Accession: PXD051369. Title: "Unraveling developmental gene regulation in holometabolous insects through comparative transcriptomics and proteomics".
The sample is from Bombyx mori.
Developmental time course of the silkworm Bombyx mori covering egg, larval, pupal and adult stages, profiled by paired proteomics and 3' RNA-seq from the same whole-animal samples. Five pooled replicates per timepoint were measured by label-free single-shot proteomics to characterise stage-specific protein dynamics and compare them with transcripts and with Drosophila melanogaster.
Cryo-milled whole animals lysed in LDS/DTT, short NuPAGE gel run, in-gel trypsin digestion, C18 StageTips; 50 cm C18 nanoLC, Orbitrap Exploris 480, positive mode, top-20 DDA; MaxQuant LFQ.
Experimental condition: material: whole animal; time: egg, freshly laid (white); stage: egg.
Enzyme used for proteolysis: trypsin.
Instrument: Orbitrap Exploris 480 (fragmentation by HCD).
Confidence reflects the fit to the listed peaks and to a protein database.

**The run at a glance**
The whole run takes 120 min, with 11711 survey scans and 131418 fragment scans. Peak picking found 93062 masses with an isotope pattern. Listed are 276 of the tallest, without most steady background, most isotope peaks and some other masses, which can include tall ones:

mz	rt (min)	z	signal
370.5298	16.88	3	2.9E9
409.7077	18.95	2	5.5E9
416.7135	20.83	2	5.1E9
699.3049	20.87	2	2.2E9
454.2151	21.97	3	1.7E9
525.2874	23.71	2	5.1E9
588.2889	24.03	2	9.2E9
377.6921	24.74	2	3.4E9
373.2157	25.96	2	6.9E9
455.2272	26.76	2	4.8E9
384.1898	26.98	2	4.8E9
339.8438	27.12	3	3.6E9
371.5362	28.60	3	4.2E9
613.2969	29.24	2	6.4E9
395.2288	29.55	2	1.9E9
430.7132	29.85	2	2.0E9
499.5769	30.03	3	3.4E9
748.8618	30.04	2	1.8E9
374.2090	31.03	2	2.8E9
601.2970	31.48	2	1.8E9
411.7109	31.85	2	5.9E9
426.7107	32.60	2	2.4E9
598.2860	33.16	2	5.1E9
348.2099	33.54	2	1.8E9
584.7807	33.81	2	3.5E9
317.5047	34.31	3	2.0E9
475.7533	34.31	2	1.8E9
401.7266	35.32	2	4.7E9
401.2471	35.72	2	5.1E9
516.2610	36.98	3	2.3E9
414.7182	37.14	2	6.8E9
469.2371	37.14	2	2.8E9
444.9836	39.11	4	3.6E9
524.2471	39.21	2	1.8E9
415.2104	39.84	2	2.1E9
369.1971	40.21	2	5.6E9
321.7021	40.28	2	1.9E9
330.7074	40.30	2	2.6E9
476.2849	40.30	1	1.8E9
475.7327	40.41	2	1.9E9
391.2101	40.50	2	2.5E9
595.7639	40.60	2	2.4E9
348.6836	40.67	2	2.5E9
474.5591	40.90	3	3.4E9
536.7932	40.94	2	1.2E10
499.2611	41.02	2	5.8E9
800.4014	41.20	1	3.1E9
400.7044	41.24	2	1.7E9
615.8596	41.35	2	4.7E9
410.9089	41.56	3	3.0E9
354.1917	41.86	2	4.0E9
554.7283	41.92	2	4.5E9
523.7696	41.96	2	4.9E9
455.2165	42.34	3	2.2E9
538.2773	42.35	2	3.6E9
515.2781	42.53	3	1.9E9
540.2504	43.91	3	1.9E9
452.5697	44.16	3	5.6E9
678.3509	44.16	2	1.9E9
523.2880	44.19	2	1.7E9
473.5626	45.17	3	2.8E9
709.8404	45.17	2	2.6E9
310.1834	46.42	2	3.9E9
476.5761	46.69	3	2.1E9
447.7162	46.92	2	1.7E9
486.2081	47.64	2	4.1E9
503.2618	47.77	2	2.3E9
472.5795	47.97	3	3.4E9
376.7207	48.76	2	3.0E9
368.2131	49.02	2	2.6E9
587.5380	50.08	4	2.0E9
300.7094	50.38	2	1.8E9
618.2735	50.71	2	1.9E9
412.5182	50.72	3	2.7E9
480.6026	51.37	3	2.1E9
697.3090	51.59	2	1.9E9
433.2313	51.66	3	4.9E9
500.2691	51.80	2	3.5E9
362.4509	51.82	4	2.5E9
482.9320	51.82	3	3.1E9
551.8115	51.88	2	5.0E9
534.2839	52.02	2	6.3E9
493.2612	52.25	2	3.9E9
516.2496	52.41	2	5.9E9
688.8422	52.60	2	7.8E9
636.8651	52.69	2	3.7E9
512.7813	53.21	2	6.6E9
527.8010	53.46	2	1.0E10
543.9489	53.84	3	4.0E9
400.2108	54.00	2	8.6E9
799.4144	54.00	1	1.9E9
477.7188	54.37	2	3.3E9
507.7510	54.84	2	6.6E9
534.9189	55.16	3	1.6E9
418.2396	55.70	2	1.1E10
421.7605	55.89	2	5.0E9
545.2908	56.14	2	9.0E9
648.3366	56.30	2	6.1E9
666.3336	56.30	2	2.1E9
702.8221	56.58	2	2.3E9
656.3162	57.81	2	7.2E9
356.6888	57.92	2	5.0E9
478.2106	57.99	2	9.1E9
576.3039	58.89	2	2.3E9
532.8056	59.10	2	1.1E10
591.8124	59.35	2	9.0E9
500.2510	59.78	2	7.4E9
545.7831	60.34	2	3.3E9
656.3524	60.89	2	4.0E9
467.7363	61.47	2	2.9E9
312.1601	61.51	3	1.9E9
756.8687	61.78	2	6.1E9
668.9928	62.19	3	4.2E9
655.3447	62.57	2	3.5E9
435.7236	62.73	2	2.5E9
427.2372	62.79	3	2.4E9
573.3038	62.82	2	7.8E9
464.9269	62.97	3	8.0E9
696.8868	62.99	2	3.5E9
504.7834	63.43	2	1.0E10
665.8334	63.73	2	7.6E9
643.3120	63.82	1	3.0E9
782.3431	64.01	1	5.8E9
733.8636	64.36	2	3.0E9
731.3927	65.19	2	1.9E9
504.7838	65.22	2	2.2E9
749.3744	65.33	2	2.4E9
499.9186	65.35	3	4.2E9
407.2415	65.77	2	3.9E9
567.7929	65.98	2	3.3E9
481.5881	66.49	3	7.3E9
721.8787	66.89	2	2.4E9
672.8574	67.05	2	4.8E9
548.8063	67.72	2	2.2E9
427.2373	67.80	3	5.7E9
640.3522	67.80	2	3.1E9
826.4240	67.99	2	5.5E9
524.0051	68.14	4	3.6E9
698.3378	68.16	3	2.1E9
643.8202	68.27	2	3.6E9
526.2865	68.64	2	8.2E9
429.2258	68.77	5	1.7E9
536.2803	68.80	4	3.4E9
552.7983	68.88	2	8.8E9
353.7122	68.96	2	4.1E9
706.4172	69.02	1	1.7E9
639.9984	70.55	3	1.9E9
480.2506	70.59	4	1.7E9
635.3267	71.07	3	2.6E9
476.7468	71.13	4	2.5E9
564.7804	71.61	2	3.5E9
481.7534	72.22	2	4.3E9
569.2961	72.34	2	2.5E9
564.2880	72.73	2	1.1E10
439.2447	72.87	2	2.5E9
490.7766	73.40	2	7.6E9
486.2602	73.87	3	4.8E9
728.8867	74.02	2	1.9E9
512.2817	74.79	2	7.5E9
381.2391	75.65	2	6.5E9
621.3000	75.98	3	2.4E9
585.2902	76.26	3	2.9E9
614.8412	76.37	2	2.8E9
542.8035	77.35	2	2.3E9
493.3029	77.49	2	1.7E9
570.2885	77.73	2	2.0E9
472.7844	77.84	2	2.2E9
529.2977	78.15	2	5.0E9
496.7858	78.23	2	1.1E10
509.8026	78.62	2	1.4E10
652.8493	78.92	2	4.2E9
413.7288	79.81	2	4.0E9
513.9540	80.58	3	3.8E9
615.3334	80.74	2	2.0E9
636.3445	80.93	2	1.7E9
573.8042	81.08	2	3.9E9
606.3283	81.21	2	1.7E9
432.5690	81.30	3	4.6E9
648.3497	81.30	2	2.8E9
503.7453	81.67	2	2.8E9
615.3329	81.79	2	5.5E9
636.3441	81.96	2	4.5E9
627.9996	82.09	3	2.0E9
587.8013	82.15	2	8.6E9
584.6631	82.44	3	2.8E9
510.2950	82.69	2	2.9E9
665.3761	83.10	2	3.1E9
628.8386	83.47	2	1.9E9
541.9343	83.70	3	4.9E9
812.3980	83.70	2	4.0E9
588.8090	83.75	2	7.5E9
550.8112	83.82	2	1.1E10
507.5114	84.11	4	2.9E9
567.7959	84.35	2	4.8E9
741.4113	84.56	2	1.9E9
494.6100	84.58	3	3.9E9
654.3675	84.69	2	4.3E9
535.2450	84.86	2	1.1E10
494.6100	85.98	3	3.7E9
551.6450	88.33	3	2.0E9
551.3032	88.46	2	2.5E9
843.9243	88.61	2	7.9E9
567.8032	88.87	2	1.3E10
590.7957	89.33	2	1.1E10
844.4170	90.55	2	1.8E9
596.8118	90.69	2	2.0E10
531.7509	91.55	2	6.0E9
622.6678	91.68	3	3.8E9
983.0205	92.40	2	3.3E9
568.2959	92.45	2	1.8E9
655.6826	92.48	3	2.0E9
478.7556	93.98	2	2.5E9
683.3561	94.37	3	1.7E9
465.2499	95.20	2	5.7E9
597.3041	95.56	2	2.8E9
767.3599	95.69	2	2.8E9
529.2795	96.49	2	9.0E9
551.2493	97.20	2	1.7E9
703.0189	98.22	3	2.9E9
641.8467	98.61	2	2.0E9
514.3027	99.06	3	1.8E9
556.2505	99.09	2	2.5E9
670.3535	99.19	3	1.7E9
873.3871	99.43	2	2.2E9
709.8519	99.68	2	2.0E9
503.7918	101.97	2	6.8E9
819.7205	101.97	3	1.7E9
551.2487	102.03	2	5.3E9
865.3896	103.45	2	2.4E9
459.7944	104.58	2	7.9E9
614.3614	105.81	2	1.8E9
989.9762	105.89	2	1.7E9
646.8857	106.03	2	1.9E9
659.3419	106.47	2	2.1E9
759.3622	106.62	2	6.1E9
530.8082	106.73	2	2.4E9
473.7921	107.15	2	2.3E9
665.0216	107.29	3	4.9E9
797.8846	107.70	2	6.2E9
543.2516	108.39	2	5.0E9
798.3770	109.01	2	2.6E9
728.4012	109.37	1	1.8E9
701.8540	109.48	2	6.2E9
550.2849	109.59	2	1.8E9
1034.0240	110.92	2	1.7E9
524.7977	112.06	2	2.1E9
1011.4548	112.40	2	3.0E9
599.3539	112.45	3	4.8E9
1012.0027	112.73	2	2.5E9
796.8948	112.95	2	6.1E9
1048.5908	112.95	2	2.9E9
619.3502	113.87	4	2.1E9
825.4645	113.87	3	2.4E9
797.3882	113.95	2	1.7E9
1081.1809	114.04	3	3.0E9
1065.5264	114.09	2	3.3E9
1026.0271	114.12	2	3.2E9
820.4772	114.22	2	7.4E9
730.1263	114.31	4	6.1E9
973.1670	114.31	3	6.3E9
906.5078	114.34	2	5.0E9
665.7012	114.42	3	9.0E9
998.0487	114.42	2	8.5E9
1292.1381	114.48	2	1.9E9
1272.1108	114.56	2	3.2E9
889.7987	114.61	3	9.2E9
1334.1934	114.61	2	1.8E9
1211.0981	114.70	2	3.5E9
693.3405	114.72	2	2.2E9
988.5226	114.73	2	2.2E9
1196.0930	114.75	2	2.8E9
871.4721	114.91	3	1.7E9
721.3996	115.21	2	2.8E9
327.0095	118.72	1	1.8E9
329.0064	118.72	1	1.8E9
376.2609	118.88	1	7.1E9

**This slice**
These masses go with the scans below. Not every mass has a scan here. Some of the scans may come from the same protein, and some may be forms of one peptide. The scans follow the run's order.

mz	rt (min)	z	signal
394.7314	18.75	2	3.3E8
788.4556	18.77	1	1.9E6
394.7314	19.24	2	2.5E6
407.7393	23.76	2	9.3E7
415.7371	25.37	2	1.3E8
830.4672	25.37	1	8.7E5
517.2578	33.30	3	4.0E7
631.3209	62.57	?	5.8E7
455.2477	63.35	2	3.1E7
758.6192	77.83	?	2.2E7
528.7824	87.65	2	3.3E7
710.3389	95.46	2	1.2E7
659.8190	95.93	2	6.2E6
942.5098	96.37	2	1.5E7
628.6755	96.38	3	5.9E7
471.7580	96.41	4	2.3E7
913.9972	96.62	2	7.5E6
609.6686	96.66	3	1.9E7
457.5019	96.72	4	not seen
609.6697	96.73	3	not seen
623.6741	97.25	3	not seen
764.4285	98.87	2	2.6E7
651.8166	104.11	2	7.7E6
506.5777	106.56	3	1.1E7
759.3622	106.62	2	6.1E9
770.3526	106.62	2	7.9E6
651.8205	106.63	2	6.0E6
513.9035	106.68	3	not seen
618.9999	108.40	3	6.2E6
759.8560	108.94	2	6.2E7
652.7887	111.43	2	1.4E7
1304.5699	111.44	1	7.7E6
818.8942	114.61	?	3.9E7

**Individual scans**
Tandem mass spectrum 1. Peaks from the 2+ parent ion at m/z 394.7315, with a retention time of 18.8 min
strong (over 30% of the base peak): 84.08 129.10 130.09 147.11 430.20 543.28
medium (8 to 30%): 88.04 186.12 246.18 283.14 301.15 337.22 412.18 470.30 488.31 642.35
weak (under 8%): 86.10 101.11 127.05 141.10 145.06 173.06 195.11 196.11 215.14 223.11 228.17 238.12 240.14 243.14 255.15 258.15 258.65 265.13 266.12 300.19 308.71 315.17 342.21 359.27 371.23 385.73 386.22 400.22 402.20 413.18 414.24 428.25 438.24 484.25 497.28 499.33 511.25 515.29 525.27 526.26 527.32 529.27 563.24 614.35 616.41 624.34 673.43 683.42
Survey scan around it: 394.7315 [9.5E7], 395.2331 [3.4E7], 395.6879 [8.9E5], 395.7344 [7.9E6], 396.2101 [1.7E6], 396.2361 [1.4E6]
Top hit: DGKEIVK, probability 99%
Source protein: Low molecular mass lipoprotein PBMHP-6 (P09334)
Fragment assignments:
mz,ion
129.10,y1-H2O
147.11,y1
130.09,y1-NH3
84.08,immonium K-NH3
430.20,b4
543.28,b5
488.31,y4
337.22,y6²⁺
246.18,y2
412.18,b4-H2O
186.12,int. GK
88.04,a1
283.14,b3-H2O
470.30,y4-H2O
301.15,b3
642.35,b6
673.43,y6
616.41,y5
243.14,int. EI
145.06,a2
525.27,b5-H2O
359.27,y3
515.29,a5
86.10,immonium L/I
386.22,parent-NH3²⁺
173.06,b2
258.15,int. KE
300.19,y5-NH3²⁺
385.73,parent-H2O²⁺
428.25,int. GKEI
342.21,int. EIV
308.71,y5²⁺
371.23,int. KEI
215.14,int. EI-CO
614.35,a6
315.17,int. GKE
624.34,b6-H2O
228.17,y2-H2O
101.11,immonium K
240.14,int. KE-H2O
402.20,a4

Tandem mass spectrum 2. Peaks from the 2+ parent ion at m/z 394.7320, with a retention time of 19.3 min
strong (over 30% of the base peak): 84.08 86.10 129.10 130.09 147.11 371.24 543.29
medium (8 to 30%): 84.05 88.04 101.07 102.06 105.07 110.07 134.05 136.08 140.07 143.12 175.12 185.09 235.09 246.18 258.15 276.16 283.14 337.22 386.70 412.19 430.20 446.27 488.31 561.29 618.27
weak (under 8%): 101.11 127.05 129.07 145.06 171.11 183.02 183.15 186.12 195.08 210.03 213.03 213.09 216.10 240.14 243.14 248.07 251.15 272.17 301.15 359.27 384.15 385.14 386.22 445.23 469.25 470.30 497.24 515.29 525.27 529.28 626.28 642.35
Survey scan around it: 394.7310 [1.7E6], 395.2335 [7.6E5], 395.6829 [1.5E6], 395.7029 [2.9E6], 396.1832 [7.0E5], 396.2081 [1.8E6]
Same precursor as scan 1. Shared peaks include that scan's b4, b5, b6, y1, y2, y3, y4 and y6²⁺.
Top hit: DGKEIVK, probability 99%
Source protein: Low molecular mass lipoprotein PBMHP-6 (P09334)
Fragment assignments:
mz,ion
129.10,y1-H2O
84.08,immonium K-NH3
147.11,y1
86.10,immonium L/I
130.09,y1-NH3
543.29,b5
84.05,immonium E-H2O
430.20,b4
337.22,y6²⁺
488.31,y4
88.04,a1
246.18,y2
412.19,b4-H2O
102.06,immonium E
283.14,b3-H2O
470.30,y4-H2O
525.27,b5-H2O
515.29,a5
145.06,a2
301.15,b3
386.22,parent-NH3²⁺
101.11,immonium K
642.35,b6
359.27,y3

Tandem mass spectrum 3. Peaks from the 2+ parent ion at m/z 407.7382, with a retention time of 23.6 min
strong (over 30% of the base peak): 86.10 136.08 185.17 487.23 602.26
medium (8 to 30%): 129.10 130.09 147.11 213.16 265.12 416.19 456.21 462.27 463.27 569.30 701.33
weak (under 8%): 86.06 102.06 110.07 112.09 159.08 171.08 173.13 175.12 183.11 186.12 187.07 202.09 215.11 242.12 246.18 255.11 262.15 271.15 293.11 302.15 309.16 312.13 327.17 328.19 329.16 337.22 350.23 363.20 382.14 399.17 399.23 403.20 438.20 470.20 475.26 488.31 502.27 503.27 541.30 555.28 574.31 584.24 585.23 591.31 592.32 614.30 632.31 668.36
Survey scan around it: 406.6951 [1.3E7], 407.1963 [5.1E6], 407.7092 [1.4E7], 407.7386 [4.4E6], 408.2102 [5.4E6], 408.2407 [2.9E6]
Compared with scan 2, this peptide measures about 26.01 Da heavier. The peaks in common include that scan's y1, y2, y4 and y6²⁺. Shifted by that mass: scan 2's b3 to 327.17, b4 to 456.21, b5 to 569.30, b6 to 668.36.
Top hit: (+26.02)-DGKEIVK, probability 70%; else none of these, probability 30%
Source protein: Low molecular mass lipoprotein PBMHP-6 (P09334), if the peptide is right
Fragment assignments:
mz,ion
86.10,immonium L/I
129.10,y1-H2O
147.11,y1
130.09,y1-NH3
456.21,b4
569.30,b5
246.18,y2
488.31,y4
438.20,b4-H2O
337.22,y6²⁺
309.16,b3-H2O
327.17,b3
102.06,immonium E
541.30,a5
171.08,a2
668.36,b6
399.23,parent-NH3²⁺

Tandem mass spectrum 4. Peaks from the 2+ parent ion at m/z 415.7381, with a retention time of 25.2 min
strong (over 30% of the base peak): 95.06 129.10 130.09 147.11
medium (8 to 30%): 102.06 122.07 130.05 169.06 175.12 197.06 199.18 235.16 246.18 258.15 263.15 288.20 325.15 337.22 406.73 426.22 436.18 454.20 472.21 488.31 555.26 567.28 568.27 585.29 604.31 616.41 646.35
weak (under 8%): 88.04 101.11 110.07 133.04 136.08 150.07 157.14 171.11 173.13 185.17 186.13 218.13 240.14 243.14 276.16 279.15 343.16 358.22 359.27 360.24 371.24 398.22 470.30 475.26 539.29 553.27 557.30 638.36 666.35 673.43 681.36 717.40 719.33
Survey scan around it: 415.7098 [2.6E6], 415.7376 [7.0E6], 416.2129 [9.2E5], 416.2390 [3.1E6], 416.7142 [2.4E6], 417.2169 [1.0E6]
Compared with scan 2, the neutral mass is about 42.01 Da heavier. Shared peaks include scan 2's y1, y2, y3, y4 and y6²⁺. Shifted by that mass: that scan's b3 to 343.16, b4 to 472.21, b5 to 585.29.
Top hit: (+42.01)-DGKEIVK, probability 85%; else none of these, probability 15%
Source protein: Low molecular mass lipoprotein PBMHP-6 (P09334)
Fragment assignments:
mz,ion
129.10,y1-H2O
147.11,y1
130.09,y1-NH3
454.20,b4-H2O
406.73,parent-H2O²⁺
246.18,y2
472.21,b4
567.28,b5-H2O
488.31,y4
585.29,b5
258.15,int. KE
337.22,y6²⁺
197.06,b2-H2O
568.27,b5-NH3
102.06,immonium E
325.15,b3-H2O
616.41,y5
130.05,a1
673.43,y6
470.30,y4-H2O
186.13,int. GK
359.27,y3
243.14,int. EI
343.16,b3
88.04,immonium D
557.30,a5
666.35,b6-H2O
240.14,int. KE-H2O
101.11,immonium K

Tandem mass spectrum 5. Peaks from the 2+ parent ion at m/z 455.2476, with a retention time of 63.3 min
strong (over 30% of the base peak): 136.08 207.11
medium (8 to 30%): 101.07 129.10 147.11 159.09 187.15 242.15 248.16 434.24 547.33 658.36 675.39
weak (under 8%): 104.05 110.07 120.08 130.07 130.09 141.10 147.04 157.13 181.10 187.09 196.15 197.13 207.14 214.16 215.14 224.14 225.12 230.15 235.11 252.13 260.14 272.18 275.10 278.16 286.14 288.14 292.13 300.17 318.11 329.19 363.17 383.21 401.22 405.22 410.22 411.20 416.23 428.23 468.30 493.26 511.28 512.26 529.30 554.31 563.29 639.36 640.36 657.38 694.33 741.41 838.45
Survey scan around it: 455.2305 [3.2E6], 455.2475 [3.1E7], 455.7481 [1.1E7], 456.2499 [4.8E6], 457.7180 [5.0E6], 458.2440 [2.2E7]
Top hit: AYQLWTK, probability 99%
Source protein: Low molecular mass lipoprotein PBMHP-6 (P09334)
Fragment assignments:
mz,ion
136.08,immonium Y
207.11,a2
248.16,y2
658.36,y5-NH3
434.24,y3
147.11,y1
101.07,immonium Q
159.09,immonium W
675.39,y5
547.33,y4
129.10,y1-H2O
242.15,int. QL
657.38,y5-H2O
235.11,b2
130.09,y1-NH3
292.13,int. YQ
214.16,int. QL-CO
230.15,y2-H2O
428.23,int. QLW
300.17,int. LW
288.14,int. WT
838.45,y6
405.22,int. YQL
272.18,int. LW-CO
363.17,b3
416.23,y3-H2O
401.22,int. LWT
260.14,int. WT-CO
329.19,y5-H2O²⁺

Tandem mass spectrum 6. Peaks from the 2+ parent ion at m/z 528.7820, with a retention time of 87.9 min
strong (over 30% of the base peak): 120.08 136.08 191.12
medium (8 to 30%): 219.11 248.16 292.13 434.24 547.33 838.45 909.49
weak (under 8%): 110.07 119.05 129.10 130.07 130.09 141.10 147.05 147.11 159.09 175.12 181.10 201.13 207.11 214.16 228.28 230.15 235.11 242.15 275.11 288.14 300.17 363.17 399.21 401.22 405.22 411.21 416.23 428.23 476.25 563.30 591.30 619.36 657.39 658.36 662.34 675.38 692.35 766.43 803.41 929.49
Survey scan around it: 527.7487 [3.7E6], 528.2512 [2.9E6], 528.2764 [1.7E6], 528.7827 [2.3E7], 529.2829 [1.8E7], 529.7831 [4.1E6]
Against scan 5, this peptide measures about 147.07 Da heavier. Shared peaks include that scan's y1, y2, y3, y4, y5 and y6.
Top hit: FAYQLWTK, probability 99%
Source protein: Low molecular mass lipoprotein PBMHP-6 (P09334)
Fragment assignments:
mz,ion
120.08,immonium F
191.12,a2
136.08,immonium Y
838.45,y6
434.24,y3
292.13,int. YQ
219.11,b2
547.33,y4
248.16,y2
909.49,y7
405.22,int. YQL
129.10,y1-H2O
147.11,y1
658.36,y5-NH3
363.17,int. AYQ
675.38,y5
159.09,immonium W
130.09,y1-NH3
230.15,y2-H2O
207.11,int. AY-CO
476.25,int. AYQL
300.17,int. LW
242.15,int. QL
591.30,int. YQLW
288.14,int. WT
428.23,int. QLW
235.11,int. AY
416.23,y3-H2O
214.16,int. QL-CO
401.22,int. LWT

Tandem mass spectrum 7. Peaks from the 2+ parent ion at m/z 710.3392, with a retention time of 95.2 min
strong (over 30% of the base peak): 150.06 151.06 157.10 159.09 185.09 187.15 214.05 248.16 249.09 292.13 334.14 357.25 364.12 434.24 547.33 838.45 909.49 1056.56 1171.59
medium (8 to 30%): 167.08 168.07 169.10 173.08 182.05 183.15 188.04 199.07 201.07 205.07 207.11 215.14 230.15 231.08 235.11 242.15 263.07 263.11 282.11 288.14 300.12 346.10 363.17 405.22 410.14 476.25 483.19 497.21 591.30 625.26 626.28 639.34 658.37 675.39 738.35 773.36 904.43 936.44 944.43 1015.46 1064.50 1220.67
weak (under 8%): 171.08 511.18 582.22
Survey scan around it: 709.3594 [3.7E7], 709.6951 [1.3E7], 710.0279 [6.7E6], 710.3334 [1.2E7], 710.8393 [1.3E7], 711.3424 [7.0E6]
Relative to scan 6, this peptide measures about 363.11 Da heavier. Shared peaks include that scan's y2, y3, y4, y5, y6 and y7.
Top hit: TM(+15.99)DFAYQLWTK, probability 99%
Source protein: Low molecular mass lipoprotein PBMHP-6 (P09334)
Fragment assignments:
mz,ion
434.24,y3
364.12,b3
249.09,b2
248.16,y2
1171.59,y9
909.49,y7
185.09,b2-CH4SO
547.33,y4
838.45,y6
159.09,immonium W
292.13,int. YQ
1056.56,y8
334.14,int. DFA
363.17,int. AYQ
263.07,int. M(+15.99)D
675.39,y5
300.12,b3-CH4SO
476.25,int. AYQL
405.22,int. YQL
410.14,int. M(+15.99)DF
263.11,int. DF
497.21,int. DFAY
235.11,int. AY
231.08,b2-H2O
230.15,y2-H2O
591.30,int. YQLW
242.15,int. QL
207.11,int. AY-CO
288.14,int. WT
511.18,b4

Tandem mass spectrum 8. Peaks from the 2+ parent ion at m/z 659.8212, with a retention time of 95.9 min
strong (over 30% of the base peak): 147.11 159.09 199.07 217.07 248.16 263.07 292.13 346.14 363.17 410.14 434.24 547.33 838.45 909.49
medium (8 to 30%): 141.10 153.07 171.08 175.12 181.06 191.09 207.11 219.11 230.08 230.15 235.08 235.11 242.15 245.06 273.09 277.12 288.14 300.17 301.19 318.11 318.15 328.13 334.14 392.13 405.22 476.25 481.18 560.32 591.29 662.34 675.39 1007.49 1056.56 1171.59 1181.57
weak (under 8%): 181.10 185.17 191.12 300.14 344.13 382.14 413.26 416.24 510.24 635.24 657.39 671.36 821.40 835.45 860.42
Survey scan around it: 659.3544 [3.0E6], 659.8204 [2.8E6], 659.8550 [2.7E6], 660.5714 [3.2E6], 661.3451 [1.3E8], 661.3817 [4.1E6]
Compared with scan 7, this peptide measures about 101.04 Da lighter. The peaks in common include that scan's y2, y3, y4, y5, y6, y7, y8 and y9. Shifted by that mass: scan 7's b4 to 410.14 (b3 here).
Top hit: M(+15.99)DFAYQLWTK, probability 90%
Source protein: Low molecular mass lipoprotein PBMHP-6 (P09334)
Fragment assignments:
mz,ion
263.07,b2
434.24,y3
410.14,b3
248.16,y2
909.49,y7
838.45,y6
147.11,y1
159.09,immonium W
547.33,y4
199.07,b2-CH4SO
292.13,int. YQ
363.17,int. AYQ
346.14,b3-CH4SO
675.39,y5
1056.56,y8
405.22,int. YQL
476.25,int. AYQL
235.11,int. AY
230.15,y2-H2O
245.06,b2-H2O
207.11,int. AY-CO
591.29,int. YQLW
1171.59,y9
481.18,b4
242.15,int. QL
392.13,b3-H2O
288.14,int. WT
300.17,int. LW
334.14,int. DFA
235.08,a2
219.11,int. FA
191.12,int. FA-CO
510.24,int. FAYQ

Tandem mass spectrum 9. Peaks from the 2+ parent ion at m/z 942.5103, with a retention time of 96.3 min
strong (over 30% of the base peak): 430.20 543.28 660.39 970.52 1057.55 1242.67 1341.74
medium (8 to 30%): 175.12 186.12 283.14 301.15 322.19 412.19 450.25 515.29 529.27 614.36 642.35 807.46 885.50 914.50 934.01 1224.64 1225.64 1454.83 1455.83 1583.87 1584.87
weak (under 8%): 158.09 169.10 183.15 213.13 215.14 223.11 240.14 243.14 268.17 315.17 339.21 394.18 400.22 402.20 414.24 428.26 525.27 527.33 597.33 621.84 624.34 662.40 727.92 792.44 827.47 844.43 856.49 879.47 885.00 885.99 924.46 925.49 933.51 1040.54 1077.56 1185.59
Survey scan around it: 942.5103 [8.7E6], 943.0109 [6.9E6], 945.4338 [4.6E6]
Against scan 2, this peptide measures about 1095.56 Da heavier. Shared peaks include that scan's b3, b4, b5 and b6. Shifted by that mass, divided by the ion's charge: that scan's y1 to 1242.67 (y9 here), y2 to 1341.74 (y10 here), y3 to 1454.83 (y11 here), y4 to 1583.87 (y12 here), y6²⁺ to 885.00 (y14²⁺ here).
Top hit: DGKEIVK(+57.02)SYFPIQFR, probability 90%
Source protein: Low molecular mass lipoprotein PBMHP-6 (P09334)
Fragment assignments:
mz,ion
1057.55,y8
1242.67,y9
430.20,b4
1341.74,y10
660.39,y5
543.28,b5
970.52,y7
412.19,b4-H2O
807.46,y6
642.35,b6
1455.83,y11 13C
1454.83,y11
301.15,b3
186.12,int. GK
175.12,y1
283.14,b3-H2O
1584.87,y12 13C
1583.87,y12
515.29,a5
1225.64,y9-NH3
1224.64,b10
322.19,y2
614.36,a6
914.50,b8
885.50,y14²⁺ 13C
450.25,y3
934.01,parent-NH3²⁺
525.27,b5-H2O
827.47,b7
885.00,y14²⁺
933.51,parent-H2O²⁺
624.34,b6-H2O
339.21,int. PIQ
792.44,y12²⁺
621.84,y9²⁺
428.26,int. GKEI
1077.56,b9
243.14,int. EI
527.33,int. EIVK(+57.02)
402.20,a4
414.24,b7²⁺
315.17,int. GKE
727.92,y11²⁺
1040.54,y8-NH3
215.14,int. EI-CO
856.49,y13²⁺
158.09,y1-NH3

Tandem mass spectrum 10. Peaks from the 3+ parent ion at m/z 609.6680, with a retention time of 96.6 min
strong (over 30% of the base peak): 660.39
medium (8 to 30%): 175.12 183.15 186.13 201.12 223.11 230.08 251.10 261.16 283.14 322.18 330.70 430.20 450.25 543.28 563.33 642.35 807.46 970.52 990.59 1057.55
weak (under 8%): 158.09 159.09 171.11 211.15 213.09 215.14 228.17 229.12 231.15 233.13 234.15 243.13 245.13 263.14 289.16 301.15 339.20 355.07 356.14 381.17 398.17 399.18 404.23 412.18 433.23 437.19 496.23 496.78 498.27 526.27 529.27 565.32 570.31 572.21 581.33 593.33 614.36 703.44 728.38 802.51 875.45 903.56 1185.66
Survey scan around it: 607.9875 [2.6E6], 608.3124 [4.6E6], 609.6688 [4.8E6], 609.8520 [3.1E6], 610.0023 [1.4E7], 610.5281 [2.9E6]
Against scan 9, the neutral mass is about 57.02 Da lighter. Shared peaks include scan 9's b5, b6, y1, y3, y5, y6, y7 and y8. Shifted by that mass, divided by the ion's charge: scan 9's y9 to 1185.66, y9²⁺ to 593.33.
Top hit: DGKEIVKSYFPIQFR, probability 99%
Source protein: Low molecular mass lipoprotein PBMHP-6 (P09334)
Fragment assignments:
mz,ion
660.39,y5
807.46,y6
1057.55,y8
223.11,int. SY-CO
183.15,int. PI-CO
330.70,y5²⁺
563.33,y4
450.25,y3
430.20,b4
251.10,int. SY
175.12,y1
543.28,b5
970.52,y7
642.35,b6
283.14,b3-H2O
322.18,y5-NH3²⁺
186.13,int. GK
412.18,b4-H2O
211.15,int. PI
263.14,b5-H2O²⁺
215.14,int. EI-CO
301.15,b3
339.20,int. PIQ
228.17,int. VK
398.17,int. SYF
1185.66,y9
243.13,int. EI
526.27,int. KSYF
245.13,int. FP
158.09,y1-NH3
614.36,a6
593.33,y9²⁺
404.23,y6²⁺
433.23,y3-NH3

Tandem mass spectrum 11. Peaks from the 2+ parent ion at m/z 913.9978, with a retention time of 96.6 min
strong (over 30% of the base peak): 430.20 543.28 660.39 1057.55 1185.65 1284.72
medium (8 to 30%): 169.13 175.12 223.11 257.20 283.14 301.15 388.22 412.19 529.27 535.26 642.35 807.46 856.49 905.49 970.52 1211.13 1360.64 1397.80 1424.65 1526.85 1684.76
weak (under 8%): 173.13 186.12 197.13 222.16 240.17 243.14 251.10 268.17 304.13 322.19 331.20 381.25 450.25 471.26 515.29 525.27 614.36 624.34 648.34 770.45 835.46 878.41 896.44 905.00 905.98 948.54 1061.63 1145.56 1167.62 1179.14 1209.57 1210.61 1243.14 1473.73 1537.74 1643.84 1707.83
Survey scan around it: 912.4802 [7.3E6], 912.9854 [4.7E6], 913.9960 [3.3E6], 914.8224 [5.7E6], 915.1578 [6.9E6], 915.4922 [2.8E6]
The same neutral mass as scan 10, in a different charge state and at about the same time. Shared peaks include that scan's b6, y1, y3, y5, y6, y7, y8 and y9.
Top hit: DGKEIVKSYFPIQFR, probability 99%
Source protein: Low molecular mass lipoprotein PBMHP-6 (P09334)
Fragment assignments:
mz,ion
1057.55,y8
1185.65,y9
1284.72,y10
430.20,b4
660.39,y5
543.28,b5
970.52,y7
807.46,y6
642.35,b6
1397.80,y11
412.19,b4-H2O
175.12,y1
223.11,int. SY-CO
301.15,b3
283.14,b3-H2O
1526.85,y12
905.49,parent-NH3²⁺
856.49,y14²⁺
515.29,a5
1167.62,b10
186.12,int. GK
614.36,a6
251.10,int. SY
322.19,y2
770.45,b7
525.27,b5-H2O
450.25,y3
243.14,int. EI
905.00,parent-H2O²⁺
624.34,b6-H2O

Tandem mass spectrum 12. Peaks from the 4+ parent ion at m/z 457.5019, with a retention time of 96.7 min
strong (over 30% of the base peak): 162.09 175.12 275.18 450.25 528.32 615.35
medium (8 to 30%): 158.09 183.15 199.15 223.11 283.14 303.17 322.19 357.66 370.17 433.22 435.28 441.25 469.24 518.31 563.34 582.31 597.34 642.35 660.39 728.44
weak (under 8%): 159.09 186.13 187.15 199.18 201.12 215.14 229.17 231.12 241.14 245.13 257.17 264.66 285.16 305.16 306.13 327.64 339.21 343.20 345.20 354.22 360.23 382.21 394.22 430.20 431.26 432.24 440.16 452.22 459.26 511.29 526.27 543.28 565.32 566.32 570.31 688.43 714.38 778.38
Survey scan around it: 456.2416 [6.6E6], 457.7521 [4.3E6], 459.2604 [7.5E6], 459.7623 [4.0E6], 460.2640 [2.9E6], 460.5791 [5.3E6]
Same neutral mass as scan 11, in a different charge state and at about the same time. Recurring here: that scan's b4, b5, b6, y1, y2, y3 and y5.
Top hit: DGKEIVKSYFPIQFR, probability 99%
Source protein: Low molecular mass lipoprotein PBMHP-6 (P09334)
Fragment assignments:
mz,ion
450.25,y3
175.12,y1
322.19,y2
283.14,b3-H2O
158.09,y1-NH3
642.35,b6
563.34,y4
433.22,y3-NH3
660.39,y5
543.28,b5
526.27,int. KSYF
430.20,b4
339.21,int. PIQ
432.24,y3-H2O
305.16,y2-NH3

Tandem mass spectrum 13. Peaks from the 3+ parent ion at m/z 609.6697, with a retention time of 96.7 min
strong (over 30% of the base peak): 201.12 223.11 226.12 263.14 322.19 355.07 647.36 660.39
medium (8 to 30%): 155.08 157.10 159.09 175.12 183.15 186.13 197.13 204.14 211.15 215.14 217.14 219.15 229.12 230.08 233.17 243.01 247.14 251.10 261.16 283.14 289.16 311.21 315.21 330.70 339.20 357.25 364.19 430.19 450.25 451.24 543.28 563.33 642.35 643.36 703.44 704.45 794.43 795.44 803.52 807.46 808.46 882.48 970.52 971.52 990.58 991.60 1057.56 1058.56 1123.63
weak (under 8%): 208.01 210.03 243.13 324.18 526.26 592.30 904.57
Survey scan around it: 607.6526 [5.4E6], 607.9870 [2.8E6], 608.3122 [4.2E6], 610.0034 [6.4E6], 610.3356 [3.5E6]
The same precursor as scan 10 and at about the same time. Recurring here: scan 10's y1, y3, y4, y5, y5²⁺, y6, y7 and y8.
Top hit: DGKEIVKSYFPIQFR, probability 99%
Source protein: Low molecular mass lipoprotein PBMHP-6 (P09334)
Fragment assignments:
mz,ion
660.39,y5
263.14,b5-H2O²⁺
322.19,y2
175.12,y1
807.46,y6
315.21,int. VKS
450.25,y3
563.33,y4
430.19,b4
330.70,y5²⁺
283.14,b3-H2O
1057.56,y8
543.28,b5
643.36,y5-NH3
339.20,int. PIQ
970.52,y7
642.35,b6
526.26,b5-NH3

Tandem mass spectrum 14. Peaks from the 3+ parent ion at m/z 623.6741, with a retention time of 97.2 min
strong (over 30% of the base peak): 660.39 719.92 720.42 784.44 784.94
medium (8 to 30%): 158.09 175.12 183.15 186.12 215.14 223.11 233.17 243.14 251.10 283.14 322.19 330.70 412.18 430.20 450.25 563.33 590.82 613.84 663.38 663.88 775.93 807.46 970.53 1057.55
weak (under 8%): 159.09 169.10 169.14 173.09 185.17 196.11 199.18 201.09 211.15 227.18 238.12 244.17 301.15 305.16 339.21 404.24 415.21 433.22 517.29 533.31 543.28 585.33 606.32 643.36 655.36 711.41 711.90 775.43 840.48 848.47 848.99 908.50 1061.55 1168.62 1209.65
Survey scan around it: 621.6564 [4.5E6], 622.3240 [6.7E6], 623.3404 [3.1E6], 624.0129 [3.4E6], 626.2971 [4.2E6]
Compared with scan 9, the neutral mass is about 15.01 Da lighter. Shared peaks include that scan's b5, y1, y2, y3, y5, y6, y7 and y8. Moved by the same mass, divided by the ion's charge: scan 9's y11²⁺ to 720.42, y12²⁺ to 784.94, y13²⁺ to 848.99.
Top hit: DGKEIVK(+42.01)SYFPIQFR, probability 60%; else none of these, probability 40%
Source protein: Low molecular mass lipoprotein PBMHP-6 (P09334), if the peptide is right
Fragment assignments:
mz,ion
660.39,y5
784.94,y12²⁺
720.42,y11²⁺
175.12,y1
186.12,int. GK
330.70,y5²⁺
807.46,y6
663.88,y10²⁺
283.14,b3-H2O
430.20,b4
1057.55,y8
223.11,int. SY-CO
450.25,y3
563.33,y4
183.15,int. PI-CO
775.93,y12-H2O²⁺
215.14,int. EI-CO
243.14,int. EI
412.18,b4-H2O
322.19,y2
158.09,y1-NH3
251.10,int. SY
970.53,y7
301.15,b3
339.21,int. PIQ
711.41,y11-H2O²⁺
211.15,int. PI
848.99,y13²⁺
543.28,b5
711.90,y11-NH3²⁺
643.36,y5-NH3
433.22,y3-NH3
840.48,y13-NH3²⁺
404.24,y6²⁺
655.36,y10-NH3²⁺
1209.65,y9-H2O

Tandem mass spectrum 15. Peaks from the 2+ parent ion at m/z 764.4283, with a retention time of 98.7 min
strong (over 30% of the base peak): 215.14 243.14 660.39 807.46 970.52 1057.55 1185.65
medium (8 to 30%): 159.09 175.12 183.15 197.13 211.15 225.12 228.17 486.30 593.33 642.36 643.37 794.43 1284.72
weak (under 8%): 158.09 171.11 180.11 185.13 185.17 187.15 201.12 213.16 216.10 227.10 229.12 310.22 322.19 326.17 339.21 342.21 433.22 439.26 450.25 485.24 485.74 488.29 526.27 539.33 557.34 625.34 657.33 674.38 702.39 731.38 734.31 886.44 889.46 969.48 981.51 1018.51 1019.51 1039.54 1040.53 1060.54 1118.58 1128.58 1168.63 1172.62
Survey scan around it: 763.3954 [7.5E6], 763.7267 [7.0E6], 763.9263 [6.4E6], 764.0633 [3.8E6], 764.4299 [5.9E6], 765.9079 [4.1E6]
Top hit: EIVKSYFPIQFR selected as M+1, probability 99%
Source protein: Low molecular mass lipoprotein PBMHP-6 (P09334)
Fragment assignments:
mz,ion
1057.55,y8
215.14,a2
243.14,b2
660.39,y5
970.52,y7
1185.65,y9
807.46,y6
228.17,int. VK
175.12,y1
1284.72,y10
183.15,int. PI-CO
593.33,y9²⁺
211.15,int. PI
225.12,b2-H2O
322.19,y2
339.21,int. PIQ
1039.54,y8-H2O
1040.53,y8-NH3
557.34,b5
342.21,b3
539.33,b5-H2O
185.17,int. IV-CO
450.25,y3
526.27,int. KSYF
433.22,y3-NH3
158.09,y1-NH3
702.39,b6-H2O
213.16,int. IV
1168.63,y9-NH3

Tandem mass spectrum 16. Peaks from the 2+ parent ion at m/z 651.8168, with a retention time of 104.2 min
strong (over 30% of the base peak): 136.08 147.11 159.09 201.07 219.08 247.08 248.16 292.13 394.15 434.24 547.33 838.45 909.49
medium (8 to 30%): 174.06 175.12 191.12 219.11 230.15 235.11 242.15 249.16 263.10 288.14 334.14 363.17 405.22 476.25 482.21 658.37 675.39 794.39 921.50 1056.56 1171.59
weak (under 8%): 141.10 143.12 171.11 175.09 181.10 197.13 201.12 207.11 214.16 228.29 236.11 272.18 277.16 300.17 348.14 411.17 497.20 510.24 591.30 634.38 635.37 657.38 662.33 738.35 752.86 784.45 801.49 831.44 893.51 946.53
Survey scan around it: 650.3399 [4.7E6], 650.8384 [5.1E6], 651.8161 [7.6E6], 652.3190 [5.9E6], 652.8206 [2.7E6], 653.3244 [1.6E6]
Against scan 8, the neutral mass is about 16.01 Da lighter. Shared peaks include that scan's y2, y3, y4, y5, y6, y7, y8 and y9.
Top hit: MDFAYQLWTK, probability 99%
Source protein: Low molecular mass lipoprotein PBMHP-6 (P09334)
Fragment assignments:
mz,ion
247.08,b2
136.08,immonium Y
434.24,y3
838.45,y6
147.11,y1
159.09,immonium W
909.49,y7
219.08,a2
248.16,y2
292.13,int. YQ
394.15,b3
547.33,y4
235.11,int. AY
363.17,int. AYQ
1056.56,y8
675.39,y5
334.14,int. DFA
191.12,int. FA-CO
405.22,int. YQL
1171.59,y9
658.37,y5-NH3
263.10,int. DF
219.11,int. FA
476.25,int. AYQL
242.15,int. QL
230.15,y2-H2O
288.14,int. WT
207.11,int. AY-CO
510.24,int. FAYQ
272.18,int. LW-CO
300.17,int. LW
497.20,int. DFAY
214.16,int. QL-CO
591.30,int. YQLW

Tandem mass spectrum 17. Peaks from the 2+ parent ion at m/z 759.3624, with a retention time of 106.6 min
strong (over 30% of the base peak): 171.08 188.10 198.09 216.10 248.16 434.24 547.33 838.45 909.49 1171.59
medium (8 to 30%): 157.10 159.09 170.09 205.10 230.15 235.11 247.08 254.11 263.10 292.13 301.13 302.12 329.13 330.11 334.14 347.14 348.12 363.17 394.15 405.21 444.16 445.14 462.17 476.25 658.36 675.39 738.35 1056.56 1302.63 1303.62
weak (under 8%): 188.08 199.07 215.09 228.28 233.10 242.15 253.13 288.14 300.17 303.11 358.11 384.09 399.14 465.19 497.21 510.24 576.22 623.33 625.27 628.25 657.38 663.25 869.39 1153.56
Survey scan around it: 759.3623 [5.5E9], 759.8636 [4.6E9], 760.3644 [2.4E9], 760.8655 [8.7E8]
Relative to scan 16, the neutral mass is about 215.09 Da heavier. Shared peaks include scan 16's y2, y3, y4, y5, y6, y7, y8 and y9. Shifted by that mass: scan 16's b2 to 462.17 (b4 here).
Top hit: NTMDFAYQLWTK, probability 99%
Source protein: Low molecular mass lipoprotein PBMHP-6 (P09334)
Fragment assignments:
mz,ion
188.10,a2
216.10,b2
434.24,y3
838.45,y6
1171.59,y9
547.33,y4
248.16,y2
909.49,y7
198.09,b2-H2O
1056.56,y8
1302.63,y10
675.39,y5
292.13,int. YQ
363.17,int. AYQ
334.14,int. DFA
445.14,b4-NH3
205.10,int. TM-CO
405.21,int. YQL
348.12,int. TMD
462.17,b4
329.13,b3-H2O
235.11,int. AY
476.25,int. AYQL
444.16,b4-H2O
247.08,int. MD
330.11,b3-NH3
347.14,b3
159.09,immonium W
263.10,int. DF
230.15,y2-H2O
658.36,y5-NH3
394.15,int. MDF
497.21,int. DFAY
199.07,b2-NH3
300.17,int. LW
288.14,int. WT
465.19,int. MDFA
242.15,int. QL
233.10,int. TM
215.09,int. TM-H2O
657.38,y5-H2O
510.24,int. FAYQ
663.25,b6-NH3

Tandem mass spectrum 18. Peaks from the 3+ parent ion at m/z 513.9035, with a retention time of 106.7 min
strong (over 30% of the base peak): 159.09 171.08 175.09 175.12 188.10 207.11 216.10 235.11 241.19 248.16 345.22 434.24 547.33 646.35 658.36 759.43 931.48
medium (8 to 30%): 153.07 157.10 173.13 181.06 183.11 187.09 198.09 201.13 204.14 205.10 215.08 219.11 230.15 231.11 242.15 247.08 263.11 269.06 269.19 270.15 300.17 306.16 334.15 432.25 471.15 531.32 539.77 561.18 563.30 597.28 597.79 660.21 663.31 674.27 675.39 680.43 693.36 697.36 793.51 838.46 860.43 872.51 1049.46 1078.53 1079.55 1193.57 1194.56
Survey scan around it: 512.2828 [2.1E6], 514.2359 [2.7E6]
Top hit: unknown

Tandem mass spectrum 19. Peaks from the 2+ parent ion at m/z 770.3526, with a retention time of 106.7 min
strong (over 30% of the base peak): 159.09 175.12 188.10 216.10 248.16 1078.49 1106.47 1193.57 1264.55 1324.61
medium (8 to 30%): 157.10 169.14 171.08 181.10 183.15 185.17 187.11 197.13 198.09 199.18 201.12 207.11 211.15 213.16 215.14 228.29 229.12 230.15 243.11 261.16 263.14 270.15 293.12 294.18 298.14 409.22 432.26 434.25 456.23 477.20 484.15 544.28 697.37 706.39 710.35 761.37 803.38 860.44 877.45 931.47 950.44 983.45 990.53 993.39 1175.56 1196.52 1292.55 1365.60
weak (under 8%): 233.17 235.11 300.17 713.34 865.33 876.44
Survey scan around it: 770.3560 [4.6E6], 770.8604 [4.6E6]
Relative to scan 17, the neutral mass is about 21.98 Da heavier. Shared peaks include that scan's b2, y2 and y3. Moved by the same mass: that scan's b4 to 484.15, y9 to 1193.57, y10 to 1324.61.
Top hit: NTMDFAYQLWTK plus a sodium ion in place of a proton (+21.982 Da), site not determined, probability 90%
Source protein: Low molecular mass lipoprotein PBMHP-6 (P09334)
Fragment assignments:
mz,ion
159.09,immonium W
1193.57,y9
248.16,y2
216.10,b2
1324.61,y10
188.10,a2
1264.55,a10
1106.47,b9
993.39,b8
198.09,b2-H2O
1292.55,b10
230.15,y2-H2O
434.25,y3
1175.56,y9-H2O
484.15,b4
207.11,int. AY-CO
865.33,b7
713.34,y11²⁺
235.11,int. AY
300.17,int. LW

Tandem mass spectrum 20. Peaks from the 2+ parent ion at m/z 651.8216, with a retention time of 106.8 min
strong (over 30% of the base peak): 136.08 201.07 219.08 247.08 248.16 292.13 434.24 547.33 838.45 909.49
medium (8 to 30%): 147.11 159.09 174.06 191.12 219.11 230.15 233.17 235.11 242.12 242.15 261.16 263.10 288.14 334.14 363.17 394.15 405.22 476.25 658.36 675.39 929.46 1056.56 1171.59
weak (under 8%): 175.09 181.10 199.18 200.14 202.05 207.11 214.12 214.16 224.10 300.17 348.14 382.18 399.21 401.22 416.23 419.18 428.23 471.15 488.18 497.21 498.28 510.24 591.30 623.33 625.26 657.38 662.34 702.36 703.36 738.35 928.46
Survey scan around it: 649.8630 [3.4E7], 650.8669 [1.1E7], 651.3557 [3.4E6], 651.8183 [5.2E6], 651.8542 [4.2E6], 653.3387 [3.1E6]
The same precursor as scan 16, but 3 min later. The peaks in common include scan 16's y2, y3, y4, y5, y6, y7, y8 and y9.
Top hit: MDFAYQLWTK, probability 90%
Source protein: Low molecular mass lipoprotein PBMHP-6 (P09334)
Fragment assignments:
mz,ion
247.08,b2
434.24,y3
838.45,y6
219.08,a2
248.16,y2
292.13,int. YQ
909.49,y7
547.33,y4
136.08,immonium Y
394.15,b3
147.11,y1
235.11,int. AY
363.17,int. AYQ
405.22,int. YQL
191.12,int. FA-CO
334.14,int. DFA
675.39,y5
1056.56,y8
263.10,int. DF
159.09,immonium W
658.36,y5-NH3
1171.59,y9
219.11,int. FA
476.25,int. AYQL
288.14,int. WT
242.15,int. QL
230.15,y2-H2O
300.17,int. LW
207.11,int. AY-CO
510.24,int. FAYQ
657.38,y5-H2O
497.21,int. DFAY
428.23,int. QLW
591.30,int. YQLW
214.16,int. QL-CO
401.22,int. LWT
416.23,y3-H2O
382.18,int. FAY

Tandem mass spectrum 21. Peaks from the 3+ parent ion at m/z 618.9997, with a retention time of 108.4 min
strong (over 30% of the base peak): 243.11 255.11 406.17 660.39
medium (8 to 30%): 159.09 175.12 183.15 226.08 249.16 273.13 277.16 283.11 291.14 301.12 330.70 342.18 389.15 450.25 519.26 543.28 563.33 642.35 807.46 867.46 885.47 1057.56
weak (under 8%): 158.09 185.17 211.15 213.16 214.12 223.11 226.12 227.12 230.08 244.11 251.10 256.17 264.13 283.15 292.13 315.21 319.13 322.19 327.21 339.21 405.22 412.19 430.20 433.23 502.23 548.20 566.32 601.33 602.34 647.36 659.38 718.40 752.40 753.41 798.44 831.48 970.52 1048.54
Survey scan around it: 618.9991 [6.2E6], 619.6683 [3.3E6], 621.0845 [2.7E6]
Compared with scan 13, this peptide measures about 27.99 Da heavier. The peaks in common include scan 13's y2, y3, y4, y5, y5²⁺, y6, y7 and y8.
Top hit: DGKEIVK(+27.99)SYFPIQFR, probability 90%
Source protein: Low molecular mass lipoprotein PBMHP-6 (P09334)
Fragment assignments:
mz,ion
660.39,y5
807.46,y6
175.12,y1
330.70,y5²⁺
642.35,b6
885.47,b8
543.28,b5
563.33,y4
450.25,y3
867.46,b8-H2O
1057.56,y8
430.20,b4
798.44,b7
970.52,y7
339.21,int. PIQ
322.19,y2
283.15,b3-H2O
158.09,y1-NH3
1048.54,b9
412.19,b4-H2O

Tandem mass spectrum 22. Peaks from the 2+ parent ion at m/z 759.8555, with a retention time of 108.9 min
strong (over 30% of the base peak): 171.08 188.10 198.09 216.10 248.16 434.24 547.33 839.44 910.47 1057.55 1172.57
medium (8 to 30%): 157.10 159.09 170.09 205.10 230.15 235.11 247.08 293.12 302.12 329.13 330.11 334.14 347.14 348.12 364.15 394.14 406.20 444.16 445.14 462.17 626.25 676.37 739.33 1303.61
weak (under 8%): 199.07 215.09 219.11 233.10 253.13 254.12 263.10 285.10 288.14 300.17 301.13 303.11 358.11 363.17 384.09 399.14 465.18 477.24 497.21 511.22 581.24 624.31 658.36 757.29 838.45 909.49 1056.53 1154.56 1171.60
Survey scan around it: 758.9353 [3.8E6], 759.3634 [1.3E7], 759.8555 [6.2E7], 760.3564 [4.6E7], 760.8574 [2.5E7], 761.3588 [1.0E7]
Compared with scan 17, the neutral mass is about 0.99 Da heavier. Recurring here: scan 17's b2, b3, b4, y2, y3 and y4. Moved by the same mass: scan 17's y5 to 676.37, y6 to 839.44, y7 to 910.47, y8 to 1057.55, y9 to 1172.57.
Top hit: NTMDFAYQ(+0.98)LWTK, probability 99%
Source protein: Low molecular mass lipoprotein PBMHP-6 (P09334)
Fragment assignments:
mz,ion
188.10,a2
216.10,b2
434.24,y3
839.44,y6
248.16,y2
1172.57,y9
910.47,y7
547.33,y4
198.09,b2-H2O
1057.55,y8
1303.61,y10
676.37,y5
159.09,immonium W
293.12,int. YQ(+0.98)
334.14,int. DFA
445.14,b4-NH3
364.15,int. AYQ(+0.98)
329.13,b3-H2O
205.10,int. TM-CO
348.12,int. TMD
235.11,int. AY
462.17,b4
247.08,int. MD
444.16,b4-H2O
230.15,y2-H2O
394.14,int. MDF
347.14,b3
330.11,b3-NH3
511.22,int. FAYQ(+0.98)
465.18,int. MDFA
263.10,int. DF
477.24,int. AYQ(+0.98)L
288.14,int. WT
658.36,y5-H2O
497.21,int. DFAY
233.10,int. TM
300.17,int. LW
199.07,b2-NH3
219.11,int. FA
1154.56,y9-H2O
215.09,int. TM-H2O

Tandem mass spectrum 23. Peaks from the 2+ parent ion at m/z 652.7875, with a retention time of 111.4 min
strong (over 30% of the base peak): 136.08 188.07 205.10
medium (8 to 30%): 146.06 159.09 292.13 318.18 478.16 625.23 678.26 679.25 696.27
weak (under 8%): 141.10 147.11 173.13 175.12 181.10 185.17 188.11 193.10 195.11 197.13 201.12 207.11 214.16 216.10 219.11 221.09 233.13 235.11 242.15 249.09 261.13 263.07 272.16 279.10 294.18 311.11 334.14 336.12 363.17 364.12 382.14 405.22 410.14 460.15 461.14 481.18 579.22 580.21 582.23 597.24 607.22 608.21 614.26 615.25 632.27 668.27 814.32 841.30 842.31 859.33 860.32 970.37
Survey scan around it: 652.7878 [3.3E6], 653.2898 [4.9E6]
Top hit: NTM(+15.99)DFAYQLW, probability 99%
Source protein: Low molecular mass lipoprotein PBMHP-6 (P09334)
Fragment assignments:
mz,ion
136.08,immonium Y
205.10,y1
159.09,immonium W
318.18,y2
696.27,b6
292.13,int. YQ
679.25,b6-NH3
678.26,b6-H2O
478.16,b4
625.23,b5
842.31,b7-NH3
410.14,int. M(+15.99)DF
597.24,a5
216.10,b2
859.33,b7
481.18,int. M(+15.99)DFA
461.14,b4-NH3
607.22,b5-H2O
263.07,int. M(+15.99)D
235.11,int. AY
214.16,int. QL-CO
632.27,b6-CH4SO
364.12,int. TM(+15.99)D
460.15,b4-H2O
608.21,b5-NH3
242.15,int. QL
207.11,int. AY-CO
970.37,b8-NH3
334.14,int. DFA
188.11,a2
249.09,int. TM(+15.99)
219.11,int. FA
405.22,int. YQL
668.27,a6

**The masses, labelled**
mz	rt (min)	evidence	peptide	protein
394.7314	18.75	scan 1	DGKEIVK	Low molecular mass lipoprotein PBMHP-6 (P09334)
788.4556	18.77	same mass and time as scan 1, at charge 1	DGKEIVK	Low molecular mass lipoprotein PBMHP-6 (P09334)
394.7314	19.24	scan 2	DGKEIVK	Low molecular mass lipoprotein PBMHP-6 (P09334)
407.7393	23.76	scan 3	(+26.02)-DGKEIVK (uncertain)	Low molecular mass lipoprotein PBMHP-6 (P09334), if the peptide is right
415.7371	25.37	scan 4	(+42.01)-DGKEIVK	Low molecular mass lipoprotein PBMHP-6 (P09334)
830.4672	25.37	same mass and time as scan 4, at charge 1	(+42.01)-DGKEIVK	Low molecular mass lipoprotein PBMHP-6 (P09334)
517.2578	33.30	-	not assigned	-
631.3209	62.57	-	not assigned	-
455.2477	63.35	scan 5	AYQLWTK	Low molecular mass lipoprotein PBMHP-6 (P09334)
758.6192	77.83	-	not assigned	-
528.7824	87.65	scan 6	FAYQLWTK	Low molecular mass lipoprotein PBMHP-6 (P09334)
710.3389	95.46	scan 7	TM(+15.99)DFAYQLWTK	Low molecular mass lipoprotein PBMHP-6 (P09334)
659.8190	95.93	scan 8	M(+15.99)DFAYQLWTK	Low molecular mass lipoprotein PBMHP-6 (P09334)
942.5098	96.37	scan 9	DGKEIVK(+57.02)SYFPIQFR	Low molecular mass lipoprotein PBMHP-6 (P09334)
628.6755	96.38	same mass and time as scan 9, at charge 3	DGKEIVK(+57.02)SYFPIQFR	Low molecular mass lipoprotein PBMHP-6 (P09334)
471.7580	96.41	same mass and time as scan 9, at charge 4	DGKEIVK(+57.02)SYFPIQFR	Low molecular mass lipoprotein PBMHP-6 (P09334)
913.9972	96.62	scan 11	DGKEIVKSYFPIQFR	Low molecular mass lipoprotein PBMHP-6 (P09334)
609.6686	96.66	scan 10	DGKEIVKSYFPIQFR	Low molecular mass lipoprotein PBMHP-6 (P09334)
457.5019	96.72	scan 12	DGKEIVKSYFPIQFR	Low molecular mass lipoprotein PBMHP-6 (P09334)
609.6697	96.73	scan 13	DGKEIVKSYFPIQFR	Low molecular mass lipoprotein PBMHP-6 (P09334)
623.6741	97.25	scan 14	DGKEIVK(+42.01)SYFPIQFR (uncertain)	Low molecular mass lipoprotein PBMHP-6 (P09334), if the peptide is right
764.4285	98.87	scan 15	EIVKSYFPIQFR selected as M+1	Low molecular mass lipoprotein PBMHP-6 (P09334)
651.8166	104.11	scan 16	MDFAYQLWTK	Low molecular mass lipoprotein PBMHP-6 (P09334)
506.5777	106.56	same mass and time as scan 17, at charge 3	NTMDFAYQLWTK	Low molecular mass lipoprotein PBMHP-6 (P09334)
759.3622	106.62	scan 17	NTMDFAYQLWTK	Low molecular mass lipoprotein PBMHP-6 (P09334)
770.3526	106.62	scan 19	NTMDFAYQLWTK with a sodium ion in place of a proton (+21.982 Da); the site is not settled	Low molecular mass lipoprotein PBMHP-6 (P09334)
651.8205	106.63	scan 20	MDFAYQLWTK	Low molecular mass lipoprotein PBMHP-6 (P09334)
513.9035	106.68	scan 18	not assigned	-
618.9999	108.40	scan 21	DGKEIVK(+27.99)SYFPIQFR	Low molecular mass lipoprotein PBMHP-6 (P09334)
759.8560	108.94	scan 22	NTMDFAYQ(+0.98)LWTK	Low molecular mass lipoprotein PBMHP-6 (P09334)
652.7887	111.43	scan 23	NTM(+15.99)DFAYQLW	Low molecular mass lipoprotein PBMHP-6 (P09334)
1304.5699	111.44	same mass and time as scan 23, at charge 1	NTM(+15.99)DFAYQLW	Low molecular mass lipoprotein PBMHP-6 (P09334)
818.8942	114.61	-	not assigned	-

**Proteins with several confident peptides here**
- Scans 1, 2, 4, 5, 6, 7, 8, 9, 10, 11, 12, 13, 15, 16, 17, 19, 20, 21, 22 and 23: 9 peptides of Low molecular mass lipoprotein PBMHP-6 (P09334). These scans cover residues 75-101 of its 256 residues. Scans 3 and 14 may belong here too.